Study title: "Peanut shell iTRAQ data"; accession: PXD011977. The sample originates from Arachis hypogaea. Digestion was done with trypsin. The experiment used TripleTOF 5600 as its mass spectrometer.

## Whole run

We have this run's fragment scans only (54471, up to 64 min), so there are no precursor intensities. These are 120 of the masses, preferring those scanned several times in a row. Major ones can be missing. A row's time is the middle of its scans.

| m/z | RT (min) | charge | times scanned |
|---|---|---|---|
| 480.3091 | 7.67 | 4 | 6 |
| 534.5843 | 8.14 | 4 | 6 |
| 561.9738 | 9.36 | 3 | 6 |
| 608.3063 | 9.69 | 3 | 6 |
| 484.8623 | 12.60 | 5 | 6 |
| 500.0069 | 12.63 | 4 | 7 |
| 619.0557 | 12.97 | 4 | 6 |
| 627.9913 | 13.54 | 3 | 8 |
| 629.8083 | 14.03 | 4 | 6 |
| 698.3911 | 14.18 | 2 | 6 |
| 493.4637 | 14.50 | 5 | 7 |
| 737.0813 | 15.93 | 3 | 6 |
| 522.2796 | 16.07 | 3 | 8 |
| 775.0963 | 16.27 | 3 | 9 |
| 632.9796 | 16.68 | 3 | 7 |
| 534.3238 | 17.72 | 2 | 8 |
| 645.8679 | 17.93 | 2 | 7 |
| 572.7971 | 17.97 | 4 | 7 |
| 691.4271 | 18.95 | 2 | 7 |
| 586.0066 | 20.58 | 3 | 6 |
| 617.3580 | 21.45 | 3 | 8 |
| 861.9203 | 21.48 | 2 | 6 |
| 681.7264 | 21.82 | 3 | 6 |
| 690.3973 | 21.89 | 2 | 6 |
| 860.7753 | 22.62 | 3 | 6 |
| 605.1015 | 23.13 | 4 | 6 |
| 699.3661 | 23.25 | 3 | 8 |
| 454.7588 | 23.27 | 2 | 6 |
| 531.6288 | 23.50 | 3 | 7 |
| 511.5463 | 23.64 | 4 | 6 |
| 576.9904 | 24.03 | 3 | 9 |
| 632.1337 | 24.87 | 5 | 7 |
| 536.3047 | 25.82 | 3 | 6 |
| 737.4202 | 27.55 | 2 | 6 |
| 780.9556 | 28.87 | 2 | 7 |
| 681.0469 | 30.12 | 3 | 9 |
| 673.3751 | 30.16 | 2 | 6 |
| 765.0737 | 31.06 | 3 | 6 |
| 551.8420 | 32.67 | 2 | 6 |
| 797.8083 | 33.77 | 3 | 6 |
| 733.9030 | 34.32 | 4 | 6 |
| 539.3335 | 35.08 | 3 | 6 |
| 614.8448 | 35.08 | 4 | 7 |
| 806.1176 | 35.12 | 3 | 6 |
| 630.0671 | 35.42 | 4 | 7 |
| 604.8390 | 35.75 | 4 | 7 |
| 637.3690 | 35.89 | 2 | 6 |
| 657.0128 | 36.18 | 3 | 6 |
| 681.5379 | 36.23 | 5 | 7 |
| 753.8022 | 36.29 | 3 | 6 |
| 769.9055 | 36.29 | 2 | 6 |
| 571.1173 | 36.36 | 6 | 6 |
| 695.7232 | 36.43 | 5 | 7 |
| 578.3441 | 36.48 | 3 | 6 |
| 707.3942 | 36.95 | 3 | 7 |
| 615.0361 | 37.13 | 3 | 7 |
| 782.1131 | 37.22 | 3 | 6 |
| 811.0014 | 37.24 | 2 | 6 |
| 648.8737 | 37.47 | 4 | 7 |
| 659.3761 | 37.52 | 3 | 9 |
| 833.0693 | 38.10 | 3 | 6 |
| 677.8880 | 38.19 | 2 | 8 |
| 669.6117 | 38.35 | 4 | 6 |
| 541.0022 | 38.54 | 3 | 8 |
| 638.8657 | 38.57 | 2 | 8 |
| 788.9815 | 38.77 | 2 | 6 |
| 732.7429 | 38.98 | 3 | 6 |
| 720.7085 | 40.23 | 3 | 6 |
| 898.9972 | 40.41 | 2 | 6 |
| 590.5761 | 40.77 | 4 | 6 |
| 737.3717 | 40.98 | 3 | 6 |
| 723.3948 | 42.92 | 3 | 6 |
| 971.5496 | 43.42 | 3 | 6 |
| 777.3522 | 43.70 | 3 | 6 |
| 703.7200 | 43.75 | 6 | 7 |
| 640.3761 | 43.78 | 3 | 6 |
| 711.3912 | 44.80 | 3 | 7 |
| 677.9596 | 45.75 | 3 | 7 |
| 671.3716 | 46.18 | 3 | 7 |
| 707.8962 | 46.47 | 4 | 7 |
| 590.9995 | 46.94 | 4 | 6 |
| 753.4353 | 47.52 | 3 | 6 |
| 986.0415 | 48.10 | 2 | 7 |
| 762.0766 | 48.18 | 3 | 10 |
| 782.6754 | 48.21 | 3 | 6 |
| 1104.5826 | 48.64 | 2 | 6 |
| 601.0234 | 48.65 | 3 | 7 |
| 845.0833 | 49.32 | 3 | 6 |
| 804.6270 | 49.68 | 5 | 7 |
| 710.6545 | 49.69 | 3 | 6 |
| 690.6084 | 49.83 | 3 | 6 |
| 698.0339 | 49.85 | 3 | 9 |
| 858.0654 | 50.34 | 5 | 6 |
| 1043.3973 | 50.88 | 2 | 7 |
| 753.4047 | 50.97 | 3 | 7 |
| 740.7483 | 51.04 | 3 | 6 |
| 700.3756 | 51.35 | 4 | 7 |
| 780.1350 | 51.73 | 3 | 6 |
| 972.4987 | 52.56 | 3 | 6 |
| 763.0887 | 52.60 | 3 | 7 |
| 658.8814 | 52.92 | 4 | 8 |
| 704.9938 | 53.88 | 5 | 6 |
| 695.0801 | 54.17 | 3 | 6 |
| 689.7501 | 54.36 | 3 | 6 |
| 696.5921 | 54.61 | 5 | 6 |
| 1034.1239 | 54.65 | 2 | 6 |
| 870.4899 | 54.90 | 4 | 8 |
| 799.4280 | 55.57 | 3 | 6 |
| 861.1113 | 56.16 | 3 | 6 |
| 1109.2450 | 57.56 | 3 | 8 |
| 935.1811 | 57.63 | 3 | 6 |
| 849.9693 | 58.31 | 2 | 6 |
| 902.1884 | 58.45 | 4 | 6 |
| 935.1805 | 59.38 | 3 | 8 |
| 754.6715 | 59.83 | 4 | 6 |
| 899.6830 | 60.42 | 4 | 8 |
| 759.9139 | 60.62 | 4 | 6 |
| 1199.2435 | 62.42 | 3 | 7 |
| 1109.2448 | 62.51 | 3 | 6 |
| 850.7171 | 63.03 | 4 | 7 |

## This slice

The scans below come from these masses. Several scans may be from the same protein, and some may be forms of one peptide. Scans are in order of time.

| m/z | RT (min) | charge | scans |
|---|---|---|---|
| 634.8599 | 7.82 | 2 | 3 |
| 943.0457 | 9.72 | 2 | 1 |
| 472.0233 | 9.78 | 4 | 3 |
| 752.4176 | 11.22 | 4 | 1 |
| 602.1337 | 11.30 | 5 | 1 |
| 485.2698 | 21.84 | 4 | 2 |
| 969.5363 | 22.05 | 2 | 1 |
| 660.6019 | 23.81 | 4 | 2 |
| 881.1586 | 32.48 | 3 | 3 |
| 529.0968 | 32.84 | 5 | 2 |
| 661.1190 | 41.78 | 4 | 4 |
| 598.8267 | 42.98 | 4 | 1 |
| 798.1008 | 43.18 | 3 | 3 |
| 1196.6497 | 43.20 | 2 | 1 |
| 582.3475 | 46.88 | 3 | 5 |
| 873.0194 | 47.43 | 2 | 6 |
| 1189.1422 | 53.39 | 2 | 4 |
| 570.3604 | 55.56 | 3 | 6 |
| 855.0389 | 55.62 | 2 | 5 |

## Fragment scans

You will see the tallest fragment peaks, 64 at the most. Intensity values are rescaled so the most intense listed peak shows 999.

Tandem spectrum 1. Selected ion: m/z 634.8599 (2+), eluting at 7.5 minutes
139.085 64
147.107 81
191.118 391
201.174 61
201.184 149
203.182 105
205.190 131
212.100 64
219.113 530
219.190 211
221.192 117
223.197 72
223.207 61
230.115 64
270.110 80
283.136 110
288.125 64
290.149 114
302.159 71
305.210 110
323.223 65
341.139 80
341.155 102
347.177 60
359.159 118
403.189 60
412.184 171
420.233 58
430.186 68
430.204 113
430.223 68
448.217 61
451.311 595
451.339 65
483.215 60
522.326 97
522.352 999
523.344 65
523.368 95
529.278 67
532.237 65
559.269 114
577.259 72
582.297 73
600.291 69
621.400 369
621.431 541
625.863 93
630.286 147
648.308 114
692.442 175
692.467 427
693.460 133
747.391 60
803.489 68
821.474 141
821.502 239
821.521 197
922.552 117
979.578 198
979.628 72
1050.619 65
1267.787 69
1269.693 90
Best candidate: FAAGTEAVAK(itraq8)
Confidence: 0.99
Assigned peaks: 191.118 (a(2)+) | 219.113 (b(2)+) | 230.115 (int(AGT)) | 290.149 (b(3)+) | 305.210 (intact tag) | 347.177 (b(4)+) | 359.159 (int(AGTE)) | 430.204 (b(5)-H2O+) | 448.217 (b(5)+) | 451.311 (y(1)+) | 522.352 (y(2)+) | 577.259 (b(6)+) | 621.431 (y(3)+) | 625.863 (precursor-H2O++) | 630.286 (b(7)-H2O+) | 648.308 (b(7)+) | 692.467 (y(4)+) | 803.489 (y(5)-H2O+) | 821.502 (y(5)+) | 922.552 (y(6)+) | 979.578 (y(7)+) | 1050.619 (y(8)+)

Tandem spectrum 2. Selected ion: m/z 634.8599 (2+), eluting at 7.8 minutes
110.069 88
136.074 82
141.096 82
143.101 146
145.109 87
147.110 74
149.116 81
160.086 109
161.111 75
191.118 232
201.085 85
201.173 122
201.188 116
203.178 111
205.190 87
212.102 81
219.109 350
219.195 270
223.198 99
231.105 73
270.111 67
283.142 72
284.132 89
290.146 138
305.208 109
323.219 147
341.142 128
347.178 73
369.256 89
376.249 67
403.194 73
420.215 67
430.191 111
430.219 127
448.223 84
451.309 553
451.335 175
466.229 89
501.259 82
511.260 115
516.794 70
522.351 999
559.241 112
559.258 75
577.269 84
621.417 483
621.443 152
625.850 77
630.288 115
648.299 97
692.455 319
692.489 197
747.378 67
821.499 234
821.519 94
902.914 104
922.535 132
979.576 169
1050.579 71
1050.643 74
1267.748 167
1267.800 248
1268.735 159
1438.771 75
Same precursor as scan 1 and at about the same time. Recurring here: that scan's b(7)+, y(1)+, y(2)+, y(3)+, y(4)+, y(5)+, y(6)+ and y(7)+.
Best candidate: FAAGTEAVAK(itraq8)
Confidence: 0.99
Assigned peaks: 191.118 (a(2)+) | 201.085 (int(EA)) | 219.109 (b(2)+) | 290.146 (b(3)+) | 347.178 (b(4)+) | 448.223 (b(5)+) | 451.309 (y(1)+) | 516.794 (y(8)-H2O++) | 522.351 (y(2)+) | 559.258 (b(6)-H2O+) | 577.269 (b(6)+) | 621.417 (y(3)+) | 625.850 (precursor-H2O++) | 630.288 (b(7)-H2O+) | 648.299 (b(7)+) | 692.455 (y(4)+) | 747.378 (b(8)+) | 821.499 (y(5)+) | 922.535 (y(6)+) | 979.576 (y(7)+)

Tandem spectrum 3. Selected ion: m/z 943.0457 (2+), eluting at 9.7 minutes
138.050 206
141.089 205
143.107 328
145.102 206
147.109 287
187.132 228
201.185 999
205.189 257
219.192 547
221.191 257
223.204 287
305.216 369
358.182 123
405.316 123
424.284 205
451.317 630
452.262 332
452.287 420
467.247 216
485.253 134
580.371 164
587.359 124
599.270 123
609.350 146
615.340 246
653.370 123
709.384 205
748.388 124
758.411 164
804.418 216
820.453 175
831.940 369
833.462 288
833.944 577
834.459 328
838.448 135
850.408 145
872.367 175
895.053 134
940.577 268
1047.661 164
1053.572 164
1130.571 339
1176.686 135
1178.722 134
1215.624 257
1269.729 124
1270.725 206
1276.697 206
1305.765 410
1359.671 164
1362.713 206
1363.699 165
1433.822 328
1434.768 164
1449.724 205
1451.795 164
Best candidate: (itraq8)-FYK(itraq8)EEEK(itraq8)
Confidence: 0.98
Assigned peaks: 305.216 (intact tag) | 424.284 (a(1)+) | 451.317 (y(1)+) | 452.287 (b(1)+) | 580.371 (y(2)+) | 587.359 (a(2)+) | 615.340 (b(2)+) | 653.370 (b(5)++) | 709.384 (b(6)-NH3++) | 838.448 (y(4)+) | 1047.661 (b(3)+) | 1176.686 (b(4)+) | 1270.725 (y(5)+) | 1433.822 (y(6)+) | 1434.768 (b(6)+)

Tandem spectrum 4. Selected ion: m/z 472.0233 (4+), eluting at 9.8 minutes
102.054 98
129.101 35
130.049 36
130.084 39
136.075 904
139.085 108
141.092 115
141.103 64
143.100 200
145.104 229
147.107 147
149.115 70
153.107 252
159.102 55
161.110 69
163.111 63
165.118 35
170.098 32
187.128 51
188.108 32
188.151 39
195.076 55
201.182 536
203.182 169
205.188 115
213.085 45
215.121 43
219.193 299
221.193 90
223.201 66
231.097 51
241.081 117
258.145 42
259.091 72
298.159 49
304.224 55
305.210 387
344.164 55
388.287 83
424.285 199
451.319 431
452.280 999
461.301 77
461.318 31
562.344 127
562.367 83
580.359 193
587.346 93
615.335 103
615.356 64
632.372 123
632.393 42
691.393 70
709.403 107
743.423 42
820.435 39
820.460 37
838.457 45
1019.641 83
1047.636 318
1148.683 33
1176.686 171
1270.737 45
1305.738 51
Same neutral mass as scan 3, at another charge and at about the same time. Recurring here: scan 3's b(1)+, b(2)+, b(4)+, y(1)+, y(2)+, y(4)+ and y(5)+.
Best candidate: (itraq8)-FYK(itraq8)EEEK(itraq8)
Confidence: 0.99
Assigned peaks: 102.054 (imm(E)) | 136.075 (imm(Y)) | 231.097 (int(EE-CO)) | 241.081 (int(EE-H2O)) | 259.091 (int(EE)) | 305.210 (intact tag) | 424.285 (a(1)+) | 451.319 (y(1)+) | 452.280 (b(1)+) | 562.344 (y(2)-H2O+) | 580.359 (y(2)+) | 587.346 (a(2)+) | 615.335 (b(2)+) | 691.393 (y(3)-H2O+) | 709.403 (y(3)+) | 820.435 (y(4)-H2O+) | 838.457 (y(4)+) | 1019.641 (a(3)+) | 1047.636 (b(3)+) | 1148.683 (a(4)+) | 1176.686 (b(4)+) | 1270.737 (y(5)+) | 1305.738 (b(5)+)

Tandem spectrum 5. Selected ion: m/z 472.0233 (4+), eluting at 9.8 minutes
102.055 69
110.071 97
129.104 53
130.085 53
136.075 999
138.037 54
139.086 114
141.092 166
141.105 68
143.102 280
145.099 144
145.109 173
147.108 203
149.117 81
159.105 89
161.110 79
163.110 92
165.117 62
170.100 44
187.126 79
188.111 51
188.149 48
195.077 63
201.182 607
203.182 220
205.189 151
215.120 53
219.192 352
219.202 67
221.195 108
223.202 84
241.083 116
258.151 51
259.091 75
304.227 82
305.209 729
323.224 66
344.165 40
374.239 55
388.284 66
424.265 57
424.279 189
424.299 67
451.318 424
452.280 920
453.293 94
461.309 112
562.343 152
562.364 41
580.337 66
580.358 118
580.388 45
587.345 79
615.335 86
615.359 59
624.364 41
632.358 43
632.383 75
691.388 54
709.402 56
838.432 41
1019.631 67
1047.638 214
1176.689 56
The same precursor as scan 4 and at about the same time. Shared peaks include that scan's b(1)+, b(2)+, b(3)+, b(4)+, y(1)+, y(2)+ and y(3)+.
Best candidate: (itraq8)-FYK(itraq8)EEEK(itraq8)
Confidence: 0.99
Assigned peaks: 102.055 (imm(E)) | 136.075 (imm(Y)) | 305.209 (intact tag) | 424.279 (a(1)+) | 451.318 (y(1)+) | 452.280 (b(1)+) | 562.343 (y(2)-H2O+) | 580.337 (b(4)-NH3++) | 580.358 (y(2)+) | 587.345 (a(2)+) | 615.335 (b(2)+) | 691.388 (y(3)-H2O+) | 709.402 (y(3)+) | 838.432 (y(4)+) | 1019.631 (a(3)+) | 1047.638 (b(3)+) | 1176.689 (b(4)+)

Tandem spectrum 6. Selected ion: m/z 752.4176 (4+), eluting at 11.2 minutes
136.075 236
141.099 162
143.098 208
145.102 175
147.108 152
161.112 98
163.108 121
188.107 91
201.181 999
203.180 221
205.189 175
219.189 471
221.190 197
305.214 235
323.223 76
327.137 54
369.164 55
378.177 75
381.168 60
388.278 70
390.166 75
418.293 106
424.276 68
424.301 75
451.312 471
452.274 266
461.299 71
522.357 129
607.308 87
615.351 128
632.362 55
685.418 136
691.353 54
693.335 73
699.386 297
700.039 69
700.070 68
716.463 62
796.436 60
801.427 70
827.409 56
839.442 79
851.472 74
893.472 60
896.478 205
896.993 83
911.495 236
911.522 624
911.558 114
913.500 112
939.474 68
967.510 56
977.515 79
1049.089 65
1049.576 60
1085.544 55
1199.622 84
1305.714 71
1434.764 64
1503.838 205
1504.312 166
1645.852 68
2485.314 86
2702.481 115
Compared with scan 3, the neutral mass is about 1121.56 Da heavier. Recurring here: that scan's b(2)+, b(6)+ and y(1)+.
Best candidate: (itraq8)-FYK(itraq8)EEEK(itraq8)NDPEYAK(itraq8)
Confidence: 0.99
Assigned peaks: 136.075 (imm(Y)) | 305.214 (intact tag) | 390.166 (int(PEY)) | 451.312 (y(1)+) | 452.274 (b(1)+) | 522.357 (y(2)+) | 615.351 (b(2)+) | 685.418 (y(3)+) | 699.386 (b(9)+++) | 796.436 (y(4)-H2O+) | 851.472 (y(9)++) | 911.522 (y(5)+) | 1305.714 (b(5)+) | 1434.764 (b(6)+) | 1503.838 (precursor++) | 2485.314 (b(12)+)

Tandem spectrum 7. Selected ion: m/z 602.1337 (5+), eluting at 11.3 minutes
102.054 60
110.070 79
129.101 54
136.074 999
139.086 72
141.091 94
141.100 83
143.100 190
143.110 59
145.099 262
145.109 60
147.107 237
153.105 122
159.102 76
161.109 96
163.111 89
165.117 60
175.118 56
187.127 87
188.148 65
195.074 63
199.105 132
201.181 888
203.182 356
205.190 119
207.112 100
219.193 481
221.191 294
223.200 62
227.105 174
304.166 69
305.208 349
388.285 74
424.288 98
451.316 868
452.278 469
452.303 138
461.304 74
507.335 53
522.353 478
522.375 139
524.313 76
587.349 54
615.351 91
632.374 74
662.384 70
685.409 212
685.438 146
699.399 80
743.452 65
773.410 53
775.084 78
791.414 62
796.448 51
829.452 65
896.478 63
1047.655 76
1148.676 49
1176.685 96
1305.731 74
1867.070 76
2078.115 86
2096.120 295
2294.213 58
Same neutral mass as scan 6, at another charge and at about the same time. The peaks in common include that scan's b(1)+, b(2)+, b(5)+, b(9)+++, y(1)+, y(2)+ and y(3)+.
Best candidate: (itraq8)-FYK(itraq8)EEEK(itraq8)NDPEYAK(itraq8)
Confidence: 0.99
Assigned peaks: 102.054 (imm(E)) | 136.074 (imm(Y)) | 424.288 (a(1)+) | 451.316 (y(1)+) | 452.278 (b(1)+) | 522.353 (y(2)+) | 587.349 (a(2)+) | 615.351 (b(2)+) | 685.409 (y(3)+) | 699.399 (b(9)+++) | 791.414 (int(EK(itraq8)ND)) | 796.448 (y(4)-H2O+) | 1047.655 (b(3)+) | 1176.685 (b(4)+) | 1305.731 (b(5)+) | 1867.070 (b(7)+) | 2078.115 (b(9)-H2O+) | 2096.120 (b(9)+)

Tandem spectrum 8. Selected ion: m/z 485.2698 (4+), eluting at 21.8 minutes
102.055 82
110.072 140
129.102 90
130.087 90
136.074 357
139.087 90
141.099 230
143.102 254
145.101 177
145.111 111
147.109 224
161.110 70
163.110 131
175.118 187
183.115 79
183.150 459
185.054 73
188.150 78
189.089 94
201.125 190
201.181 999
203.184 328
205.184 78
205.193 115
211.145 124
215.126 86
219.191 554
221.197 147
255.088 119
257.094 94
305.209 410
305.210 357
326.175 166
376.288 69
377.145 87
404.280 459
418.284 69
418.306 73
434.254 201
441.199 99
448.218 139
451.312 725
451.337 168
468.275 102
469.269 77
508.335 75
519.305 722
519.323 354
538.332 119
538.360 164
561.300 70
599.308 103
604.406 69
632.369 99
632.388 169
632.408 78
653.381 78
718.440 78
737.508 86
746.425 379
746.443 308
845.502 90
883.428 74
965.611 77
Best candidate: (itraq8)-VDLNVPLDDN(deam)SK(itraq8)
Confidence: 0.90
Assigned peaks: 305.210 (intact tag) | 376.288 (a(1)+) | 404.280 (b(1)+) | 441.199 (int(PLDD)) | 451.312 (y(1)+) | 519.305 (b(2)+) | 538.360 (y(2)+) | 604.406 (a(3)+) | 632.388 (b(3)+) | 653.381 (y(3)+) | 718.440 (a(4)+) | 746.443 (b(4)+) | 845.502 (b(5)+) | 883.428 (y(5)+)

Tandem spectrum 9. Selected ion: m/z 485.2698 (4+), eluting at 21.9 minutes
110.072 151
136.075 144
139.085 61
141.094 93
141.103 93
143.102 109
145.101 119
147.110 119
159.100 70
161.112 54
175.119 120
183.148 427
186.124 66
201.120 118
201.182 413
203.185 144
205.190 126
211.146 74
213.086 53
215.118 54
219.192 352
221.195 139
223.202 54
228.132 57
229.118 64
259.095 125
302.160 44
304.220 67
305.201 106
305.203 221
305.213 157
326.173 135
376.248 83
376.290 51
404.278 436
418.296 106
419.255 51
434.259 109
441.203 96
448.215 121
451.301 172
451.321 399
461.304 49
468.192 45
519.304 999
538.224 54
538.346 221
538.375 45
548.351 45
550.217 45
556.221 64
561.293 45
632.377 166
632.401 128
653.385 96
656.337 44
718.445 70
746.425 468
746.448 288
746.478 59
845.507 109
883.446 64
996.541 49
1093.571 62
Same precursor as scan 8 and at about the same time. Shared peaks include scan 8's b(1)+, b(2)+, b(3)+, b(5)+, y(1)+, y(2)+, y(3)+ and y(5)+.
Best candidate: (itraq8)-VDLNVPLDDN(deam)SK(itraq8)
Confidence: 0.95
Assigned peaks: 305.213 (intact tag) | 326.173 (int(PLD)) | 376.290 (a(1)+) | 404.278 (b(1)+) | 451.321 (y(1)+) | 519.304 (b(2)+) | 538.346 (y(2)+) | 632.401 (b(3)+) | 653.385 (y(3)+) | 718.445 (a(4)+) | 746.425 (b(4)+) | 845.507 (b(5)+) | 883.446 (y(5)+) | 1093.571 (y(7)+)

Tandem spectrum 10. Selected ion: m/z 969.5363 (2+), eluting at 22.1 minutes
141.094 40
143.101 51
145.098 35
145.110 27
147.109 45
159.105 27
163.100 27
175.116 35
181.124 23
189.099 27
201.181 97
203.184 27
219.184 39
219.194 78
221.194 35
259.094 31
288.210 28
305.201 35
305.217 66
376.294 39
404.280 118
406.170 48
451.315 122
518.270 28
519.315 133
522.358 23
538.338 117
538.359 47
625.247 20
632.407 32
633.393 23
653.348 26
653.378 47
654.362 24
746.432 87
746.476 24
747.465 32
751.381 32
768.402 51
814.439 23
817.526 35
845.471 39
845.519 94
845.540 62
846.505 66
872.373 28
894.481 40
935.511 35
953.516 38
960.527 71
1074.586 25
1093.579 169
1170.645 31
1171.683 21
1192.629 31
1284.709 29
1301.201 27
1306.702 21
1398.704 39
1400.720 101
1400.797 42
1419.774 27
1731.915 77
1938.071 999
Same neutral mass as scan 8, in a different charge state and at about the same time. The peaks in common include that scan's b(1)+, b(2)+, b(4)+, b(5)+, y(1)+, y(2)+ and y(3)+.
Best candidate: (itraq8)-VDLNVPLDDN(deam)SK(itraq8)
Confidence: 0.99
Assigned peaks: 404.280 (b(1)+) | 451.315 (y(1)+) | 519.315 (b(2)+) | 538.359 (y(2)+) | 653.378 (y(3)+) | 746.432 (b(4)+) | 751.381 (y(4)-NH3+) | 768.402 (y(4)+) | 845.519 (b(5)+) | 960.527 (precursor-H2O++) | 1093.579 (y(7)+) | 1170.645 (b(8)+) | 1192.629 (y(8)+) | 1306.702 (y(9)+) | 1400.720 (b(10)+) | 1419.774 (y(10)+) | 1938.071 (precursor+)

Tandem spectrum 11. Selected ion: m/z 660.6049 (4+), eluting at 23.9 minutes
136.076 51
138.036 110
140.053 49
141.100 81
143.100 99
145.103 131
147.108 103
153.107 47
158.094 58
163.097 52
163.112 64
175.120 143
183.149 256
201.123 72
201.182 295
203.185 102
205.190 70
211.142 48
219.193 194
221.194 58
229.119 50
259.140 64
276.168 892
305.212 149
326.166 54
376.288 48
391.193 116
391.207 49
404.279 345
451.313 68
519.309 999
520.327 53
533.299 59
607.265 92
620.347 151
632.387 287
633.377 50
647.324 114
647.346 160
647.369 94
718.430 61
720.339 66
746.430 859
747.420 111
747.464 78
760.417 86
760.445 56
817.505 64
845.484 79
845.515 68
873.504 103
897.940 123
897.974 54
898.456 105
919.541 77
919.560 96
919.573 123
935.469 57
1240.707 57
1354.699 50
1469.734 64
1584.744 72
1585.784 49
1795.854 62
Against scan 10, this peptide measures about 701.33 Da heavier. Recurring here: scan 10's b(1)+, b(2)+, b(4)+ and b(5)+. Moved by the same mass: scan 10's y(3)+ to 1354.699 (y(9)+ here), y(4)+ to 1469.734 (y(10)+ here).
Best candidate: (itraq8)-VDLNVPLDDN(deam)SK(itraq8)ITDDTR
Confidence: 0.98
Assigned peaks: 158.094 (y(1)-NH3+) | 175.120 (y(1)+) | 183.149 (int(PL-CO)) | 201.123 (int(DL-CO)) | 211.142 (int(PL)) | 229.119 (int(DL)) | 259.140 (y(2)-NH3+) | 276.168 (y(2)+) | 305.212 (intact tag) | 376.288 (a(1)+) | 391.193 (y(3)+) | 404.279 (b(1)+) | 519.309 (b(2)+) | 607.265 (y(5)+) | 620.347 (y(8)++) | 632.387 (b(3)+) | 720.339 (y(6)+) | 746.430 (b(4)+) | 817.505 (a(5)+) | 845.515 (b(5)+) | 897.940 (y(13)++) | 1354.699 (y(9)+) | 1469.734 (y(10)+) | 1584.744 (y(11)+)

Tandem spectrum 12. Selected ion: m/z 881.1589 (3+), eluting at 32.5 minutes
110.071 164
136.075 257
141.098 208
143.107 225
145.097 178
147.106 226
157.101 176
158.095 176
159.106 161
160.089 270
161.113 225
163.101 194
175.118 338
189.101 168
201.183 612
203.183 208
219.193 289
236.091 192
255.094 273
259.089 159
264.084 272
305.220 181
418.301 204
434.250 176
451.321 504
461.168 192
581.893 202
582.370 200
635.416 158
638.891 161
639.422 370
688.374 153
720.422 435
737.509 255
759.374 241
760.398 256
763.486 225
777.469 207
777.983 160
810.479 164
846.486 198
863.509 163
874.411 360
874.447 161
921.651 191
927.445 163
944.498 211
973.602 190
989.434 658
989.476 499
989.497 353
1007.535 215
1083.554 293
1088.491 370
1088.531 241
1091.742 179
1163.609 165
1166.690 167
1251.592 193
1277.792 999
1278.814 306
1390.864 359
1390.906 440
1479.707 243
Best candidate: (itraq8)-K(itraq8)LAGLADLYVN(deam)DAFGTAHR
Confidence: 0.98
Assigned peaks: 110.071 (imm(H)) | 136.075 (imm(Y)) | 158.095 (y(1)-NH3+) | 175.118 (y(1)+) | 581.893 (b(6)++) | 737.509 (b(1)+) | 777.469 (b(9)++) | 874.411 (y(8)+) | 921.651 (b(3)+) | 989.434 (y(9)+) | 1088.531 (y(10)+) | 1091.742 (b(5)+) | 1251.592 (y(11)+) | 1277.792 (b(7)+) | 1390.906 (b(8)+) | 1479.707 (y(13)+)

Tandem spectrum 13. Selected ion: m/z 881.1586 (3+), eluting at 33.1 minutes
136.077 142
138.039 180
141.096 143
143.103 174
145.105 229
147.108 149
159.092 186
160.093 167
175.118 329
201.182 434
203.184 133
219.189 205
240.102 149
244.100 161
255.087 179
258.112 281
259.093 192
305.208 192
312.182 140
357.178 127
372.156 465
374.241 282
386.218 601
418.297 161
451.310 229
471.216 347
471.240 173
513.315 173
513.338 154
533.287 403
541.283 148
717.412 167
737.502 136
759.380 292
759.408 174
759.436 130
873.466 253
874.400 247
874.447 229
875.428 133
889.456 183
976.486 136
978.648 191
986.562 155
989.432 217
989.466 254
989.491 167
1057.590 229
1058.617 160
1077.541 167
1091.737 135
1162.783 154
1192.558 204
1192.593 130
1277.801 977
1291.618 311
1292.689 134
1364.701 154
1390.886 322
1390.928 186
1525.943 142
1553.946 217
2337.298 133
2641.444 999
The same precursor as scan 12. Recurring here: scan 12's b(1)+, b(5)+, b(7)+, b(8)+, y(1)+, y(8)+ and y(9)+.
Best candidate: (itraq8)-K(itraq8)LAGLADLYVN(deam)DAFGTAHR
Confidence: 0.95
Assigned peaks: 136.077 (imm(Y)) | 175.118 (y(1)+) | 312.182 (y(2)+) | 357.178 (int(GLAD)) | 541.283 (y(5)+) | 737.502 (b(1)+) | 759.380 (y(7)+) | 874.400 (y(8)+) | 978.648 (b(4)+) | 989.432 (y(9)+) | 1091.737 (b(5)+) | 1162.783 (b(6)+) | 1277.801 (b(7)+) | 1390.886 (b(8)+) | 1525.943 (a(9)+) | 1553.946 (b(9)+) | 2641.444 (precursor+)

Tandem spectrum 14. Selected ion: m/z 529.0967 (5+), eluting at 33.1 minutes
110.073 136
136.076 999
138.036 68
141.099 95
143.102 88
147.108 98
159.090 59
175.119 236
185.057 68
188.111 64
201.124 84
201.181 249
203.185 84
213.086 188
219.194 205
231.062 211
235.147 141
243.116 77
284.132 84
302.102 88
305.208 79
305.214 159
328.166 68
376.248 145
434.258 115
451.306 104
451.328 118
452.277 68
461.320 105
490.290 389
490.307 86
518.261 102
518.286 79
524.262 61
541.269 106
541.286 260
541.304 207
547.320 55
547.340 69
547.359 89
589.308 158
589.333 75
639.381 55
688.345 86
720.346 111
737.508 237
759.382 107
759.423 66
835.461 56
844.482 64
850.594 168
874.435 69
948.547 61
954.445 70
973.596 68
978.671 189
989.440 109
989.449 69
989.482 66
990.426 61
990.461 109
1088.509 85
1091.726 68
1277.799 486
The same neutral mass as scan 13, at another charge and at about the same time. The peaks in common include scan 13's b(1)+, b(5)+, b(7)+, y(1)+, y(5)+, y(7)+ and y(9)+.
Best candidate: (itraq8)-K(itraq8)LAGLADLYVN(deam)DAFGTAHR
Confidence: 0.95
Assigned peaks: 110.073 (imm(H)) | 136.076 (imm(Y)) | 175.119 (y(1)+) | 305.214 (intact tag) | 461.320 (b(3)++) | 524.262 (y(5)-NH3+) | 541.286 (y(5)+) | 688.345 (y(6)+) | 737.508 (b(1)+) | 759.382 (y(7)+) | 850.594 (b(2)+) | 978.671 (b(4)+) | 989.440 (y(9)+) | 1088.509 (y(10)+) | 1091.726 (b(5)+) | 1277.799 (b(7)+)

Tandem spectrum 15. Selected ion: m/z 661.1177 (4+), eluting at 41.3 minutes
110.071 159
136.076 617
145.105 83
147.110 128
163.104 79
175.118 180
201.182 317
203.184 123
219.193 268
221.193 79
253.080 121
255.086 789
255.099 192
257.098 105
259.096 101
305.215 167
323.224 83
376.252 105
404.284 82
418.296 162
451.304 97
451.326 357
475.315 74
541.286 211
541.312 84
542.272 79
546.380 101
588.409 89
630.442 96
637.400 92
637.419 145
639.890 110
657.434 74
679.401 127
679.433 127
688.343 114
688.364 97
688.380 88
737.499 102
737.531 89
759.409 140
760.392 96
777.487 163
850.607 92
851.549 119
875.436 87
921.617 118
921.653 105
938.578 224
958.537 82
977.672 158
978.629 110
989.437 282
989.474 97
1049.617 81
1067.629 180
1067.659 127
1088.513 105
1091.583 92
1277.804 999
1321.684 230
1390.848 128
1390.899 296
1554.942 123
The same neutral mass as scan 14, at another charge, but 8 min later. The peaks in common include scan 14's b(1)+, b(2)+, b(7)+, y(1)+, y(5)+, y(6)+, y(9)+ and y(10)+.
Best candidate: (itraq8)-K(itraq8)LAGLADLYVN(deam)DAFGTAHR
Confidence: 0.90
Assigned peaks: 110.071 (imm(H)) | 136.076 (imm(Y)) | 175.118 (y(1)+) | 305.215 (intact tag) | 541.286 (y(5)+) | 546.380 (b(5)++) | 688.343 (y(6)+) | 737.499 (b(1)+) | 777.487 (b(9)++) | 850.607 (b(2)+) | 921.617 (b(3)+) | 989.437 (y(9)+) | 1088.513 (y(10)+) | 1277.804 (b(7)+) | 1390.899 (b(8)+)

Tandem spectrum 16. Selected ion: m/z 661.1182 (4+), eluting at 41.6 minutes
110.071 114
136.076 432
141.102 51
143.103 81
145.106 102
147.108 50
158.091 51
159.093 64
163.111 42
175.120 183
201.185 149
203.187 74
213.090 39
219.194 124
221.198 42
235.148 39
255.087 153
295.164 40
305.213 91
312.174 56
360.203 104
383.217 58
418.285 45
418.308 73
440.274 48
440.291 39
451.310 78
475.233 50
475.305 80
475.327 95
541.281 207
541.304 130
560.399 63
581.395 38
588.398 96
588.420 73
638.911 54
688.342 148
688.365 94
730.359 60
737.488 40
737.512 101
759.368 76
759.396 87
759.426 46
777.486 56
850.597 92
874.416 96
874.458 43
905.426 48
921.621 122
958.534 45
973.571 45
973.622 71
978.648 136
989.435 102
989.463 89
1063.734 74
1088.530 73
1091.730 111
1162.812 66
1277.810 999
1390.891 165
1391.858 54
Same precursor as scan 15 and at about the same time. Shared peaks include scan 15's b(7)+, b(8)+, b(9)++, y(1)+, y(5)+, y(6)+, y(9)+ and y(10)+.
Best candidate: (itraq8)-K(itraq8)LAGLADLYVN(deam)DAFGTAHR
Confidence: 0.98
Assigned peaks: 110.071 (imm(H)) | 136.076 (imm(Y)) | 158.091 (y(1)-NH3+) | 175.120 (y(1)+) | 305.213 (intact tag) | 312.174 (y(2)+) | 383.217 (y(3)+) | 541.281 (y(5)+) | 688.342 (y(6)+) | 737.512 (b(1)+) | 759.396 (y(7)+) | 777.486 (b(9)++) | 850.597 (b(2)+) | 874.416 (y(8)+) | 921.621 (b(3)+) | 978.648 (b(4)+) | 989.435 (y(9)+) | 1088.530 (y(10)+) | 1091.730 (b(5)+) | 1277.810 (b(7)+) | 1390.891 (b(8)+)

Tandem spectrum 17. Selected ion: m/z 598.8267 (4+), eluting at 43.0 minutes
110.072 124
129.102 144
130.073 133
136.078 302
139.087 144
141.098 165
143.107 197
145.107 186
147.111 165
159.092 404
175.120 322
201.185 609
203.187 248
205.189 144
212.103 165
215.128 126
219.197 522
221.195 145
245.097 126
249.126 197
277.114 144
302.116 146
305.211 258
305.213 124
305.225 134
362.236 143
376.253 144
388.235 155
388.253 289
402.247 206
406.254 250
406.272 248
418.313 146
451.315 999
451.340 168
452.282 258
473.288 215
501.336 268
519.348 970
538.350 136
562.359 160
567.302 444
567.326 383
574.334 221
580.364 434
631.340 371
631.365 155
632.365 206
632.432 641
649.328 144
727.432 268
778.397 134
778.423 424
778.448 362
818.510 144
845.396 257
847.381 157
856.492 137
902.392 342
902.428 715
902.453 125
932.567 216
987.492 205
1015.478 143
Best candidate: (itraq8)-TIIWNGPM(ox)GVFEFEK(itraq8)
Confidence: 0.99
Assigned peaks: 159.092 (imm(W)) | 302.116 (int(GPM(ox))) | 305.213 (intact tag) | 451.315 (y(1)+) | 501.336 (b(2)-H2O+) | 519.348 (b(2)+) | 562.359 (y(2)-H2O+) | 580.364 (y(2)+) | 632.432 (b(3)+) | 727.432 (y(3)+) | 818.510 (b(4)+) | 932.567 (b(5)+)
Probably mixed in: (itraq8)-FDYDGIFGTALNR/3 at m/z 598.31, with 175.120 (y(1)+) | 402.247 (y(3)+) | 473.288 (y(4)+) | 574.334 (y(5)+) | 778.423 (y(7)+) | 845.396 (b(4)+) | 902.428 (b(5)+)

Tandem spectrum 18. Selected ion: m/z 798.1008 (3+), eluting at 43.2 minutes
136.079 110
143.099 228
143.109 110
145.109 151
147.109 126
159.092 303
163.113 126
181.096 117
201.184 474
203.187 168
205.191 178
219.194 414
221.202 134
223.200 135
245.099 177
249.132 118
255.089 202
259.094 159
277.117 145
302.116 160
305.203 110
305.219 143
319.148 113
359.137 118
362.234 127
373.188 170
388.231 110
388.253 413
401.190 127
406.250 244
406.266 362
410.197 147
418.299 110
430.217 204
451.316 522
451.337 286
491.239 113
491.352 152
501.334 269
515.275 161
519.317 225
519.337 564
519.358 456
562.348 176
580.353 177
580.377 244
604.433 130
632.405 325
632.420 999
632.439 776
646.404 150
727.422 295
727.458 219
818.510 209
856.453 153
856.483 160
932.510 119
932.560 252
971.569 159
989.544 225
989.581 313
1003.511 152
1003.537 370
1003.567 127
The same neutral mass as scan 17, in a different charge state and at about the same time. Shared peaks include that scan's b(2)+, b(3)+, b(4)+, b(5)+, y(1)+, y(2)+ and y(3)+.
Best candidate: (itraq8)-TIIWNGPM(ox)GVFEFEK(itraq8)
Confidence: 0.99
Assigned peaks: 159.092 (imm(W)) | 302.116 (int(GPM(ox))) | 359.137 (int(GPM(ox)G)) | 406.266 (b(1)+) | 451.316 (y(1)+) | 491.352 (a(2)+) | 501.334 (b(2)-H2O+) | 519.337 (b(2)+) | 562.348 (y(2)-H2O+) | 580.353 (y(2)+) | 604.433 (a(3)+) | 632.420 (b(3)+) | 727.422 (y(3)+) | 818.510 (b(4)+) | 856.483 (y(4)+) | 932.560 (b(5)+) | 971.569 (b(6)-H2O+) | 989.581 (b(6)+) | 1003.537 (y(5)+)

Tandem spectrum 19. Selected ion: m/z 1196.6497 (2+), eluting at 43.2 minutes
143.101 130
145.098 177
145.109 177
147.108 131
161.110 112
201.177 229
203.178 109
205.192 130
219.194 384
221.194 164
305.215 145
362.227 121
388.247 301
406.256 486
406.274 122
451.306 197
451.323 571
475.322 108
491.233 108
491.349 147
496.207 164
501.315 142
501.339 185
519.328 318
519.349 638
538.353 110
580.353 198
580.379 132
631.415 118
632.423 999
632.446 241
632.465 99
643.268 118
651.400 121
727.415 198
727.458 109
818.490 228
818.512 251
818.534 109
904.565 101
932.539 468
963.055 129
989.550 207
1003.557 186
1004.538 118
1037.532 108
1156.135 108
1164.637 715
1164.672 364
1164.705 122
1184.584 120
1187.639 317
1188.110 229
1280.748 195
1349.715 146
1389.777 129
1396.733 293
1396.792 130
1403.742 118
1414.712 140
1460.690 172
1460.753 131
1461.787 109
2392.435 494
Same neutral mass as scan 18, at another charge and at about the same time. Recurring here: scan 18's b(2)+, b(3)+, b(4)+, b(5)+, y(1)+, y(2)+, y(3)+ and y(5)+.
Best candidate: (itraq8)-TIIWNGPM(ox)GVFEFEK(itraq8)
Confidence: 0.99
Assigned peaks: 305.215 (intact tag) | 406.256 (b(1)+) | 451.323 (y(1)+) | 491.349 (a(2)+) | 501.339 (b(2)-H2O+) | 519.349 (b(2)+) | 580.353 (y(2)+) | 632.423 (b(3)+) | 727.415 (y(3)+) | 818.512 (b(4)+) | 904.565 (a(5)+) | 932.539 (b(5)+) | 1003.557 (y(5)+) | 1187.639 (precursor-H2O++) | 1188.110 (precursor-NH3++) | 1389.777 (b(10)+) | 1403.742 (y(9)+) | 1460.753 (y(10)+)

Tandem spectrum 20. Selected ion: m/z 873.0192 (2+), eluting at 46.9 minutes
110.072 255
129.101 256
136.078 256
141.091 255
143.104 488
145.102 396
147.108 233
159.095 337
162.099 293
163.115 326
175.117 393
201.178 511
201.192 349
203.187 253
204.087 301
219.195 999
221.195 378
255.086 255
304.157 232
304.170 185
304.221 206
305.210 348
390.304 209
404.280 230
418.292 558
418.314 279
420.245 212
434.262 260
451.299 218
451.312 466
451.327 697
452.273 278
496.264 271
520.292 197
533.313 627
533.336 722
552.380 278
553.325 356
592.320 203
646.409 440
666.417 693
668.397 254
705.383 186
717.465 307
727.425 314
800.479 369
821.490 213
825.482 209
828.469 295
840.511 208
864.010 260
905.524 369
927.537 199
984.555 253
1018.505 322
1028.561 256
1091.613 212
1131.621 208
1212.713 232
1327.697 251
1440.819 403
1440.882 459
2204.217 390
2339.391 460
Best candidate: (itraq8)-LDLATSLFEK(itraq8)
Confidence: 0.99
Assigned peaks: 305.210 (intact tag) | 390.304 (a(1)+) | 418.292 (b(1)+) | 451.312 (y(1)+) | 533.313 (b(2)+) | 646.409 (b(3)+) | 727.425 (y(3)+) | 800.479 (b(5)-H2O+) | 840.511 (y(4)+) | 864.010 (precursor-H2O++) | 905.524 (b(6)+) | 927.537 (y(5)+) | 1212.713 (y(8)+)

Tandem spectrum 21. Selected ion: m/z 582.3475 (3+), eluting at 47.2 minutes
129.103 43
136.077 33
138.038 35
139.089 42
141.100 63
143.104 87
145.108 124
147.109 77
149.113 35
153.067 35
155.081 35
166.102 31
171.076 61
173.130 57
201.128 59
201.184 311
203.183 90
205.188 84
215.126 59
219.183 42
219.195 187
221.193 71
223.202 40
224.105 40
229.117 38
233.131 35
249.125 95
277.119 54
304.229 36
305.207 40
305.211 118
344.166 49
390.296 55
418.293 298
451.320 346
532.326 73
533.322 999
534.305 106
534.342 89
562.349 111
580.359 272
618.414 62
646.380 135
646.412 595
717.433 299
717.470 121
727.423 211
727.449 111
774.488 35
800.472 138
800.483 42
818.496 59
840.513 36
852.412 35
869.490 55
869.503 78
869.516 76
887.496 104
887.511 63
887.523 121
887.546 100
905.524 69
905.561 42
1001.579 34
Same neutral mass as scan 20, at another charge and at about the same time. Shared peaks include that scan's b(1)+, b(2)+, b(3)+, b(6)+, y(1)+, y(3)+ and y(4)+.
Best candidate: (itraq8)-LDLATSLFEK(itraq8)
Confidence: 0.99
Assigned peaks: 229.117 (int(DL)) | 249.125 (int(FE-CO)) | 277.119 (int(FE)) | 305.211 (intact tag) | 390.296 (a(1)+) | 418.293 (b(1)+) | 451.320 (y(1)+) | 533.322 (b(2)+) | 562.349 (y(2)-H2O+) | 580.359 (y(2)+) | 618.414 (a(3)+) | 646.412 (b(3)+) | 717.433 (b(4)+) | 727.423 (y(3)+) | 800.483 (b(5)-H2O+) | 818.496 (b(5)+) | 840.513 (y(4)+) | 887.511 (b(6)-H2O+) | 905.524 (b(6)+)

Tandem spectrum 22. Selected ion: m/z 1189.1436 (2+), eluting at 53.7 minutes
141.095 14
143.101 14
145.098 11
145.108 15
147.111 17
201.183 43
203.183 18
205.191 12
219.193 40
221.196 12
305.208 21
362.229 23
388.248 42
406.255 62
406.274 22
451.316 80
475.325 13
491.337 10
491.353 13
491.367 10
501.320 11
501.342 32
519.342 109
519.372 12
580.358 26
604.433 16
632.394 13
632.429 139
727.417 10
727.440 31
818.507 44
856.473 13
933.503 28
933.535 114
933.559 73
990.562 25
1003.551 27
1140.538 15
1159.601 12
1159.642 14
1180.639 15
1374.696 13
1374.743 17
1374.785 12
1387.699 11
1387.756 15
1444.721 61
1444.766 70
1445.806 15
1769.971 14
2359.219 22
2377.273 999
Compared with scan 17, the neutral mass is about 15.01 Da lighter. Shared peaks include scan 17's b(2)+, b(3)+, b(4)+, y(1)+, y(2)+ and y(3)+.
Best candidate: (itraq8)-TIIWN(deam)GPMGVFEFEK(itraq8)
Confidence: 0.99
Assigned peaks: 406.255 (b(1)+) | 451.316 (y(1)+) | 491.353 (a(2)+) | 501.342 (b(2)-H2O+) | 519.342 (b(2)+) | 580.358 (y(2)+) | 604.433 (a(3)+) | 632.429 (b(3)+) | 727.440 (y(3)+) | 818.507 (b(4)+) | 856.473 (y(4)+) | 933.535 (b(5)+) | 990.562 (b(6)+) | 1003.551 (y(5)+) | 1159.642 (y(7)+) | 1180.639 (precursor-NH3++) | 1374.743 (b(10)+) | 1387.699 (y(9)+) | 1444.766 (y(10)+) | 2377.273 (precursor+)

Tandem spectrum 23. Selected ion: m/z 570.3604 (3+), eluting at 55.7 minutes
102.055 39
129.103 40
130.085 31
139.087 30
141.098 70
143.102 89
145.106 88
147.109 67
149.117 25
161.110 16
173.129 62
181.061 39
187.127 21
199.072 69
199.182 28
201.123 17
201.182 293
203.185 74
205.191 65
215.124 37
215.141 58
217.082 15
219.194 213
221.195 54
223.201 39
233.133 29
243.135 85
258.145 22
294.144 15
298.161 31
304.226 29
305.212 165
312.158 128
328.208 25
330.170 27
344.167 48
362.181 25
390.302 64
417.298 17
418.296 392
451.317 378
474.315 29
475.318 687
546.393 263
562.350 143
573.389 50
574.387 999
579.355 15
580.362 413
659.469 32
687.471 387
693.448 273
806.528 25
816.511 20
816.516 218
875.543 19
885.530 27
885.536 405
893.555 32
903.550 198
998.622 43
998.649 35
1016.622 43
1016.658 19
Best candidate: (itraq8)-IGVIESLLEK(itraq8)
Confidence: 0.99
Assigned peaks: 102.055 (imm(E)) | 173.129 (int(SL-CO)) | 199.072 (int(ES-H2O)) | 201.123 (int(SL)) | 215.141 (int(IE-CO)) | 217.082 (int(ES)) | 243.135 (int(IE)) | 305.212 (intact tag) | 390.302 (a(1)+) | 418.296 (b(1)+) | 451.317 (y(1)+) | 475.318 (b(2)+) | 546.393 (a(3)+) | 562.350 (y(2)-H2O+) | 574.387 (b(3)+) | 580.362 (y(2)+) | 687.471 (b(4)+) | 693.448 (y(3)+) | 806.528 (y(4)+) | 816.511 (b(5)+) | 875.543 (y(5)-H2O+) | 885.536 (b(6)-H2O+) | 893.555 (y(5)+) | 903.550 (b(6)+) | 998.622 (b(7)-H2O+) | 1016.622 (b(7)+)

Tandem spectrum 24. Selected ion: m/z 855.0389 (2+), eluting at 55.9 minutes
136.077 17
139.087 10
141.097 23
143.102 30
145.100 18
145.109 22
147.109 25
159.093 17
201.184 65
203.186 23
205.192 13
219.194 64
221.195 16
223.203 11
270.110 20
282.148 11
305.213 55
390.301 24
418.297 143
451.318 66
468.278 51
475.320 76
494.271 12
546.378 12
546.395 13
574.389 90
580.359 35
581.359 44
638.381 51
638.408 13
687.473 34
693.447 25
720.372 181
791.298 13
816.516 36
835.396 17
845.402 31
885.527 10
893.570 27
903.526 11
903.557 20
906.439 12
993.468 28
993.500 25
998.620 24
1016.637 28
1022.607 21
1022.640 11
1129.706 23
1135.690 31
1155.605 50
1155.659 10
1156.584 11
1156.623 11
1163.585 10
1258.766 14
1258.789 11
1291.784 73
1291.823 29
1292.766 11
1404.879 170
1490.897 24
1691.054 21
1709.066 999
The same neutral mass as scan 23, at another charge and at about the same time. Shared peaks include scan 23's b(4)+, b(5)+, b(6)+, b(7)+, y(1)+, y(2)+, y(3)+ and y(5)+.
Best candidate: (itraq8)-IGVIESLLEK(itraq8)
Confidence: 0.99
Assigned peaks: 305.213 (intact tag) | 390.301 (a(1)+) | 418.297 (b(1)+) | 451.318 (y(1)+) | 475.320 (b(2)+) | 546.395 (a(3)+) | 574.389 (b(3)+) | 580.359 (y(2)+) | 687.473 (b(4)+) | 693.447 (y(3)+) | 816.516 (b(5)+) | 893.570 (y(5)+) | 903.557 (b(6)+) | 998.620 (b(7)-H2O+) | 1016.637 (b(7)+) | 1022.607 (y(6)+) | 1129.706 (b(8)+) | 1135.690 (y(7)+) | 1258.766 (b(9)+) | 1291.784 (y(9)+) | 1709.066 (precursor+)
Probably mixed in: (itraq8)-YLGPFSGEPPSYLTGEFPGDYGWDTAGLSADPETFAR/5 at m/z 855.21, with 494.271 (y(4)+) | 581.359 (b(2)+) | 638.381 (b(3)+) | 720.372 (y(6)+) | 835.396 (y(7)+) | 906.439 (y(8)+) | 993.468 (y(9)+) | 1155.605 (b(8)+)

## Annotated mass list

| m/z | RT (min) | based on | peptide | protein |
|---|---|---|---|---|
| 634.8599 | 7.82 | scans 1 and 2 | FAAGTEAVAK(itraq8) | Phosphoglycerate kinase (A0A444Y0J8) |
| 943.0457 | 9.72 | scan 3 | (itraq8)-FYK(itraq8)EEEK(itraq8) | Phosphoglycerate kinase (A0A444Y0J8) |
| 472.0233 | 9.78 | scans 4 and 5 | (itraq8)-FYK(itraq8)EEEK(itraq8) | Phosphoglycerate kinase (A0A444Y0J8) |
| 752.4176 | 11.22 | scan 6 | (itraq8)-FYK(itraq8)EEEK(itraq8)NDPEYAK(itraq8) | Phosphoglycerate kinase (A0A444Y0J8) |
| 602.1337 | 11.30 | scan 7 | (itraq8)-FYK(itraq8)EEEK(itraq8)NDPEYAK(itraq8) | Phosphoglycerate kinase (A0A444Y0J8) |
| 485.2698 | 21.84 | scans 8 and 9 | (itraq8)-VDLNVPLDDN(deam)SK(itraq8) | Phosphoglycerate kinase (A0A444Y0J8) |
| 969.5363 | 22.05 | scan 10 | (itraq8)-VDLNVPLDDN(deam)SK(itraq8) | Phosphoglycerate kinase (A0A444Y0J8) |
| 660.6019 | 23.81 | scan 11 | (itraq8)-VDLNVPLDDN(deam)SK(itraq8)ITDDTR | Phosphoglycerate kinase (A0A444Y0J8) |
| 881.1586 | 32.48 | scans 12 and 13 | (itraq8)-K(itraq8)LAGLADLYVN(deam)DAFGTAHR | Phosphoglycerate kinase (A0A444Y0J8) |
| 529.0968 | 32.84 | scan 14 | (itraq8)-K(itraq8)LAGLADLYVN(deam)DAFGTAHR | Phosphoglycerate kinase (A0A444Y0J8) |
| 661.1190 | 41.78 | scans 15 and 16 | (itraq8)-K(itraq8)LAGLADLYVN(deam)DAFGTAHR | Phosphoglycerate kinase (A0A444Y0J8) |
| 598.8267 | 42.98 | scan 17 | (itraq8)-TIIWNGPM(ox)GVFEFEK(itraq8) | Phosphoglycerate kinase (A0A444Y0J8) |
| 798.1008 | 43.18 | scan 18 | (itraq8)-TIIWNGPM(ox)GVFEFEK(itraq8) | Phosphoglycerate kinase (A0A444Y0J8) |
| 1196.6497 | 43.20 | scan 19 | (itraq8)-TIIWNGPM(ox)GVFEFEK(itraq8) | Phosphoglycerate kinase (A0A444Y0J8) |
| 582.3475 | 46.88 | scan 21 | (itraq8)-LDLATSLFEK(itraq8) | Phosphoglycerate kinase (A0A444Y0J8) |
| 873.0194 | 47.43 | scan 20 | (itraq8)-LDLATSLFEK(itraq8) | Phosphoglycerate kinase (A0A444Y0J8) |
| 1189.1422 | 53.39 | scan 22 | (itraq8)-TIIWN(deam)GPMGVFEFEK(itraq8) | Phosphoglycerate kinase (A0A444Y0J8) |
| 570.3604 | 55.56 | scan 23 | (itraq8)-IGVIESLLEK(itraq8) | Phosphoglycerate kinase (A0A444Y0J8) |
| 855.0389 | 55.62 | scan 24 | (itraq8)-IGVIESLLEK(itraq8) | Phosphoglycerate kinase (A0A444Y0J8) |

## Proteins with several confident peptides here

- Scans 1, 2, 3, 4, 5, 6, 7, 8, 9, 10, 11, 12, 13, 14, 15, 16, 17, 18, 19, 20, 21, 22, 23 and 24: 9 peptides of Phosphoglycerate kinase (Ahy_B08g090732, A0A444Y0J8). These scans cover residues 24-41, 123-155, 207-216, 248-257 and 344-368 of its 428 residues.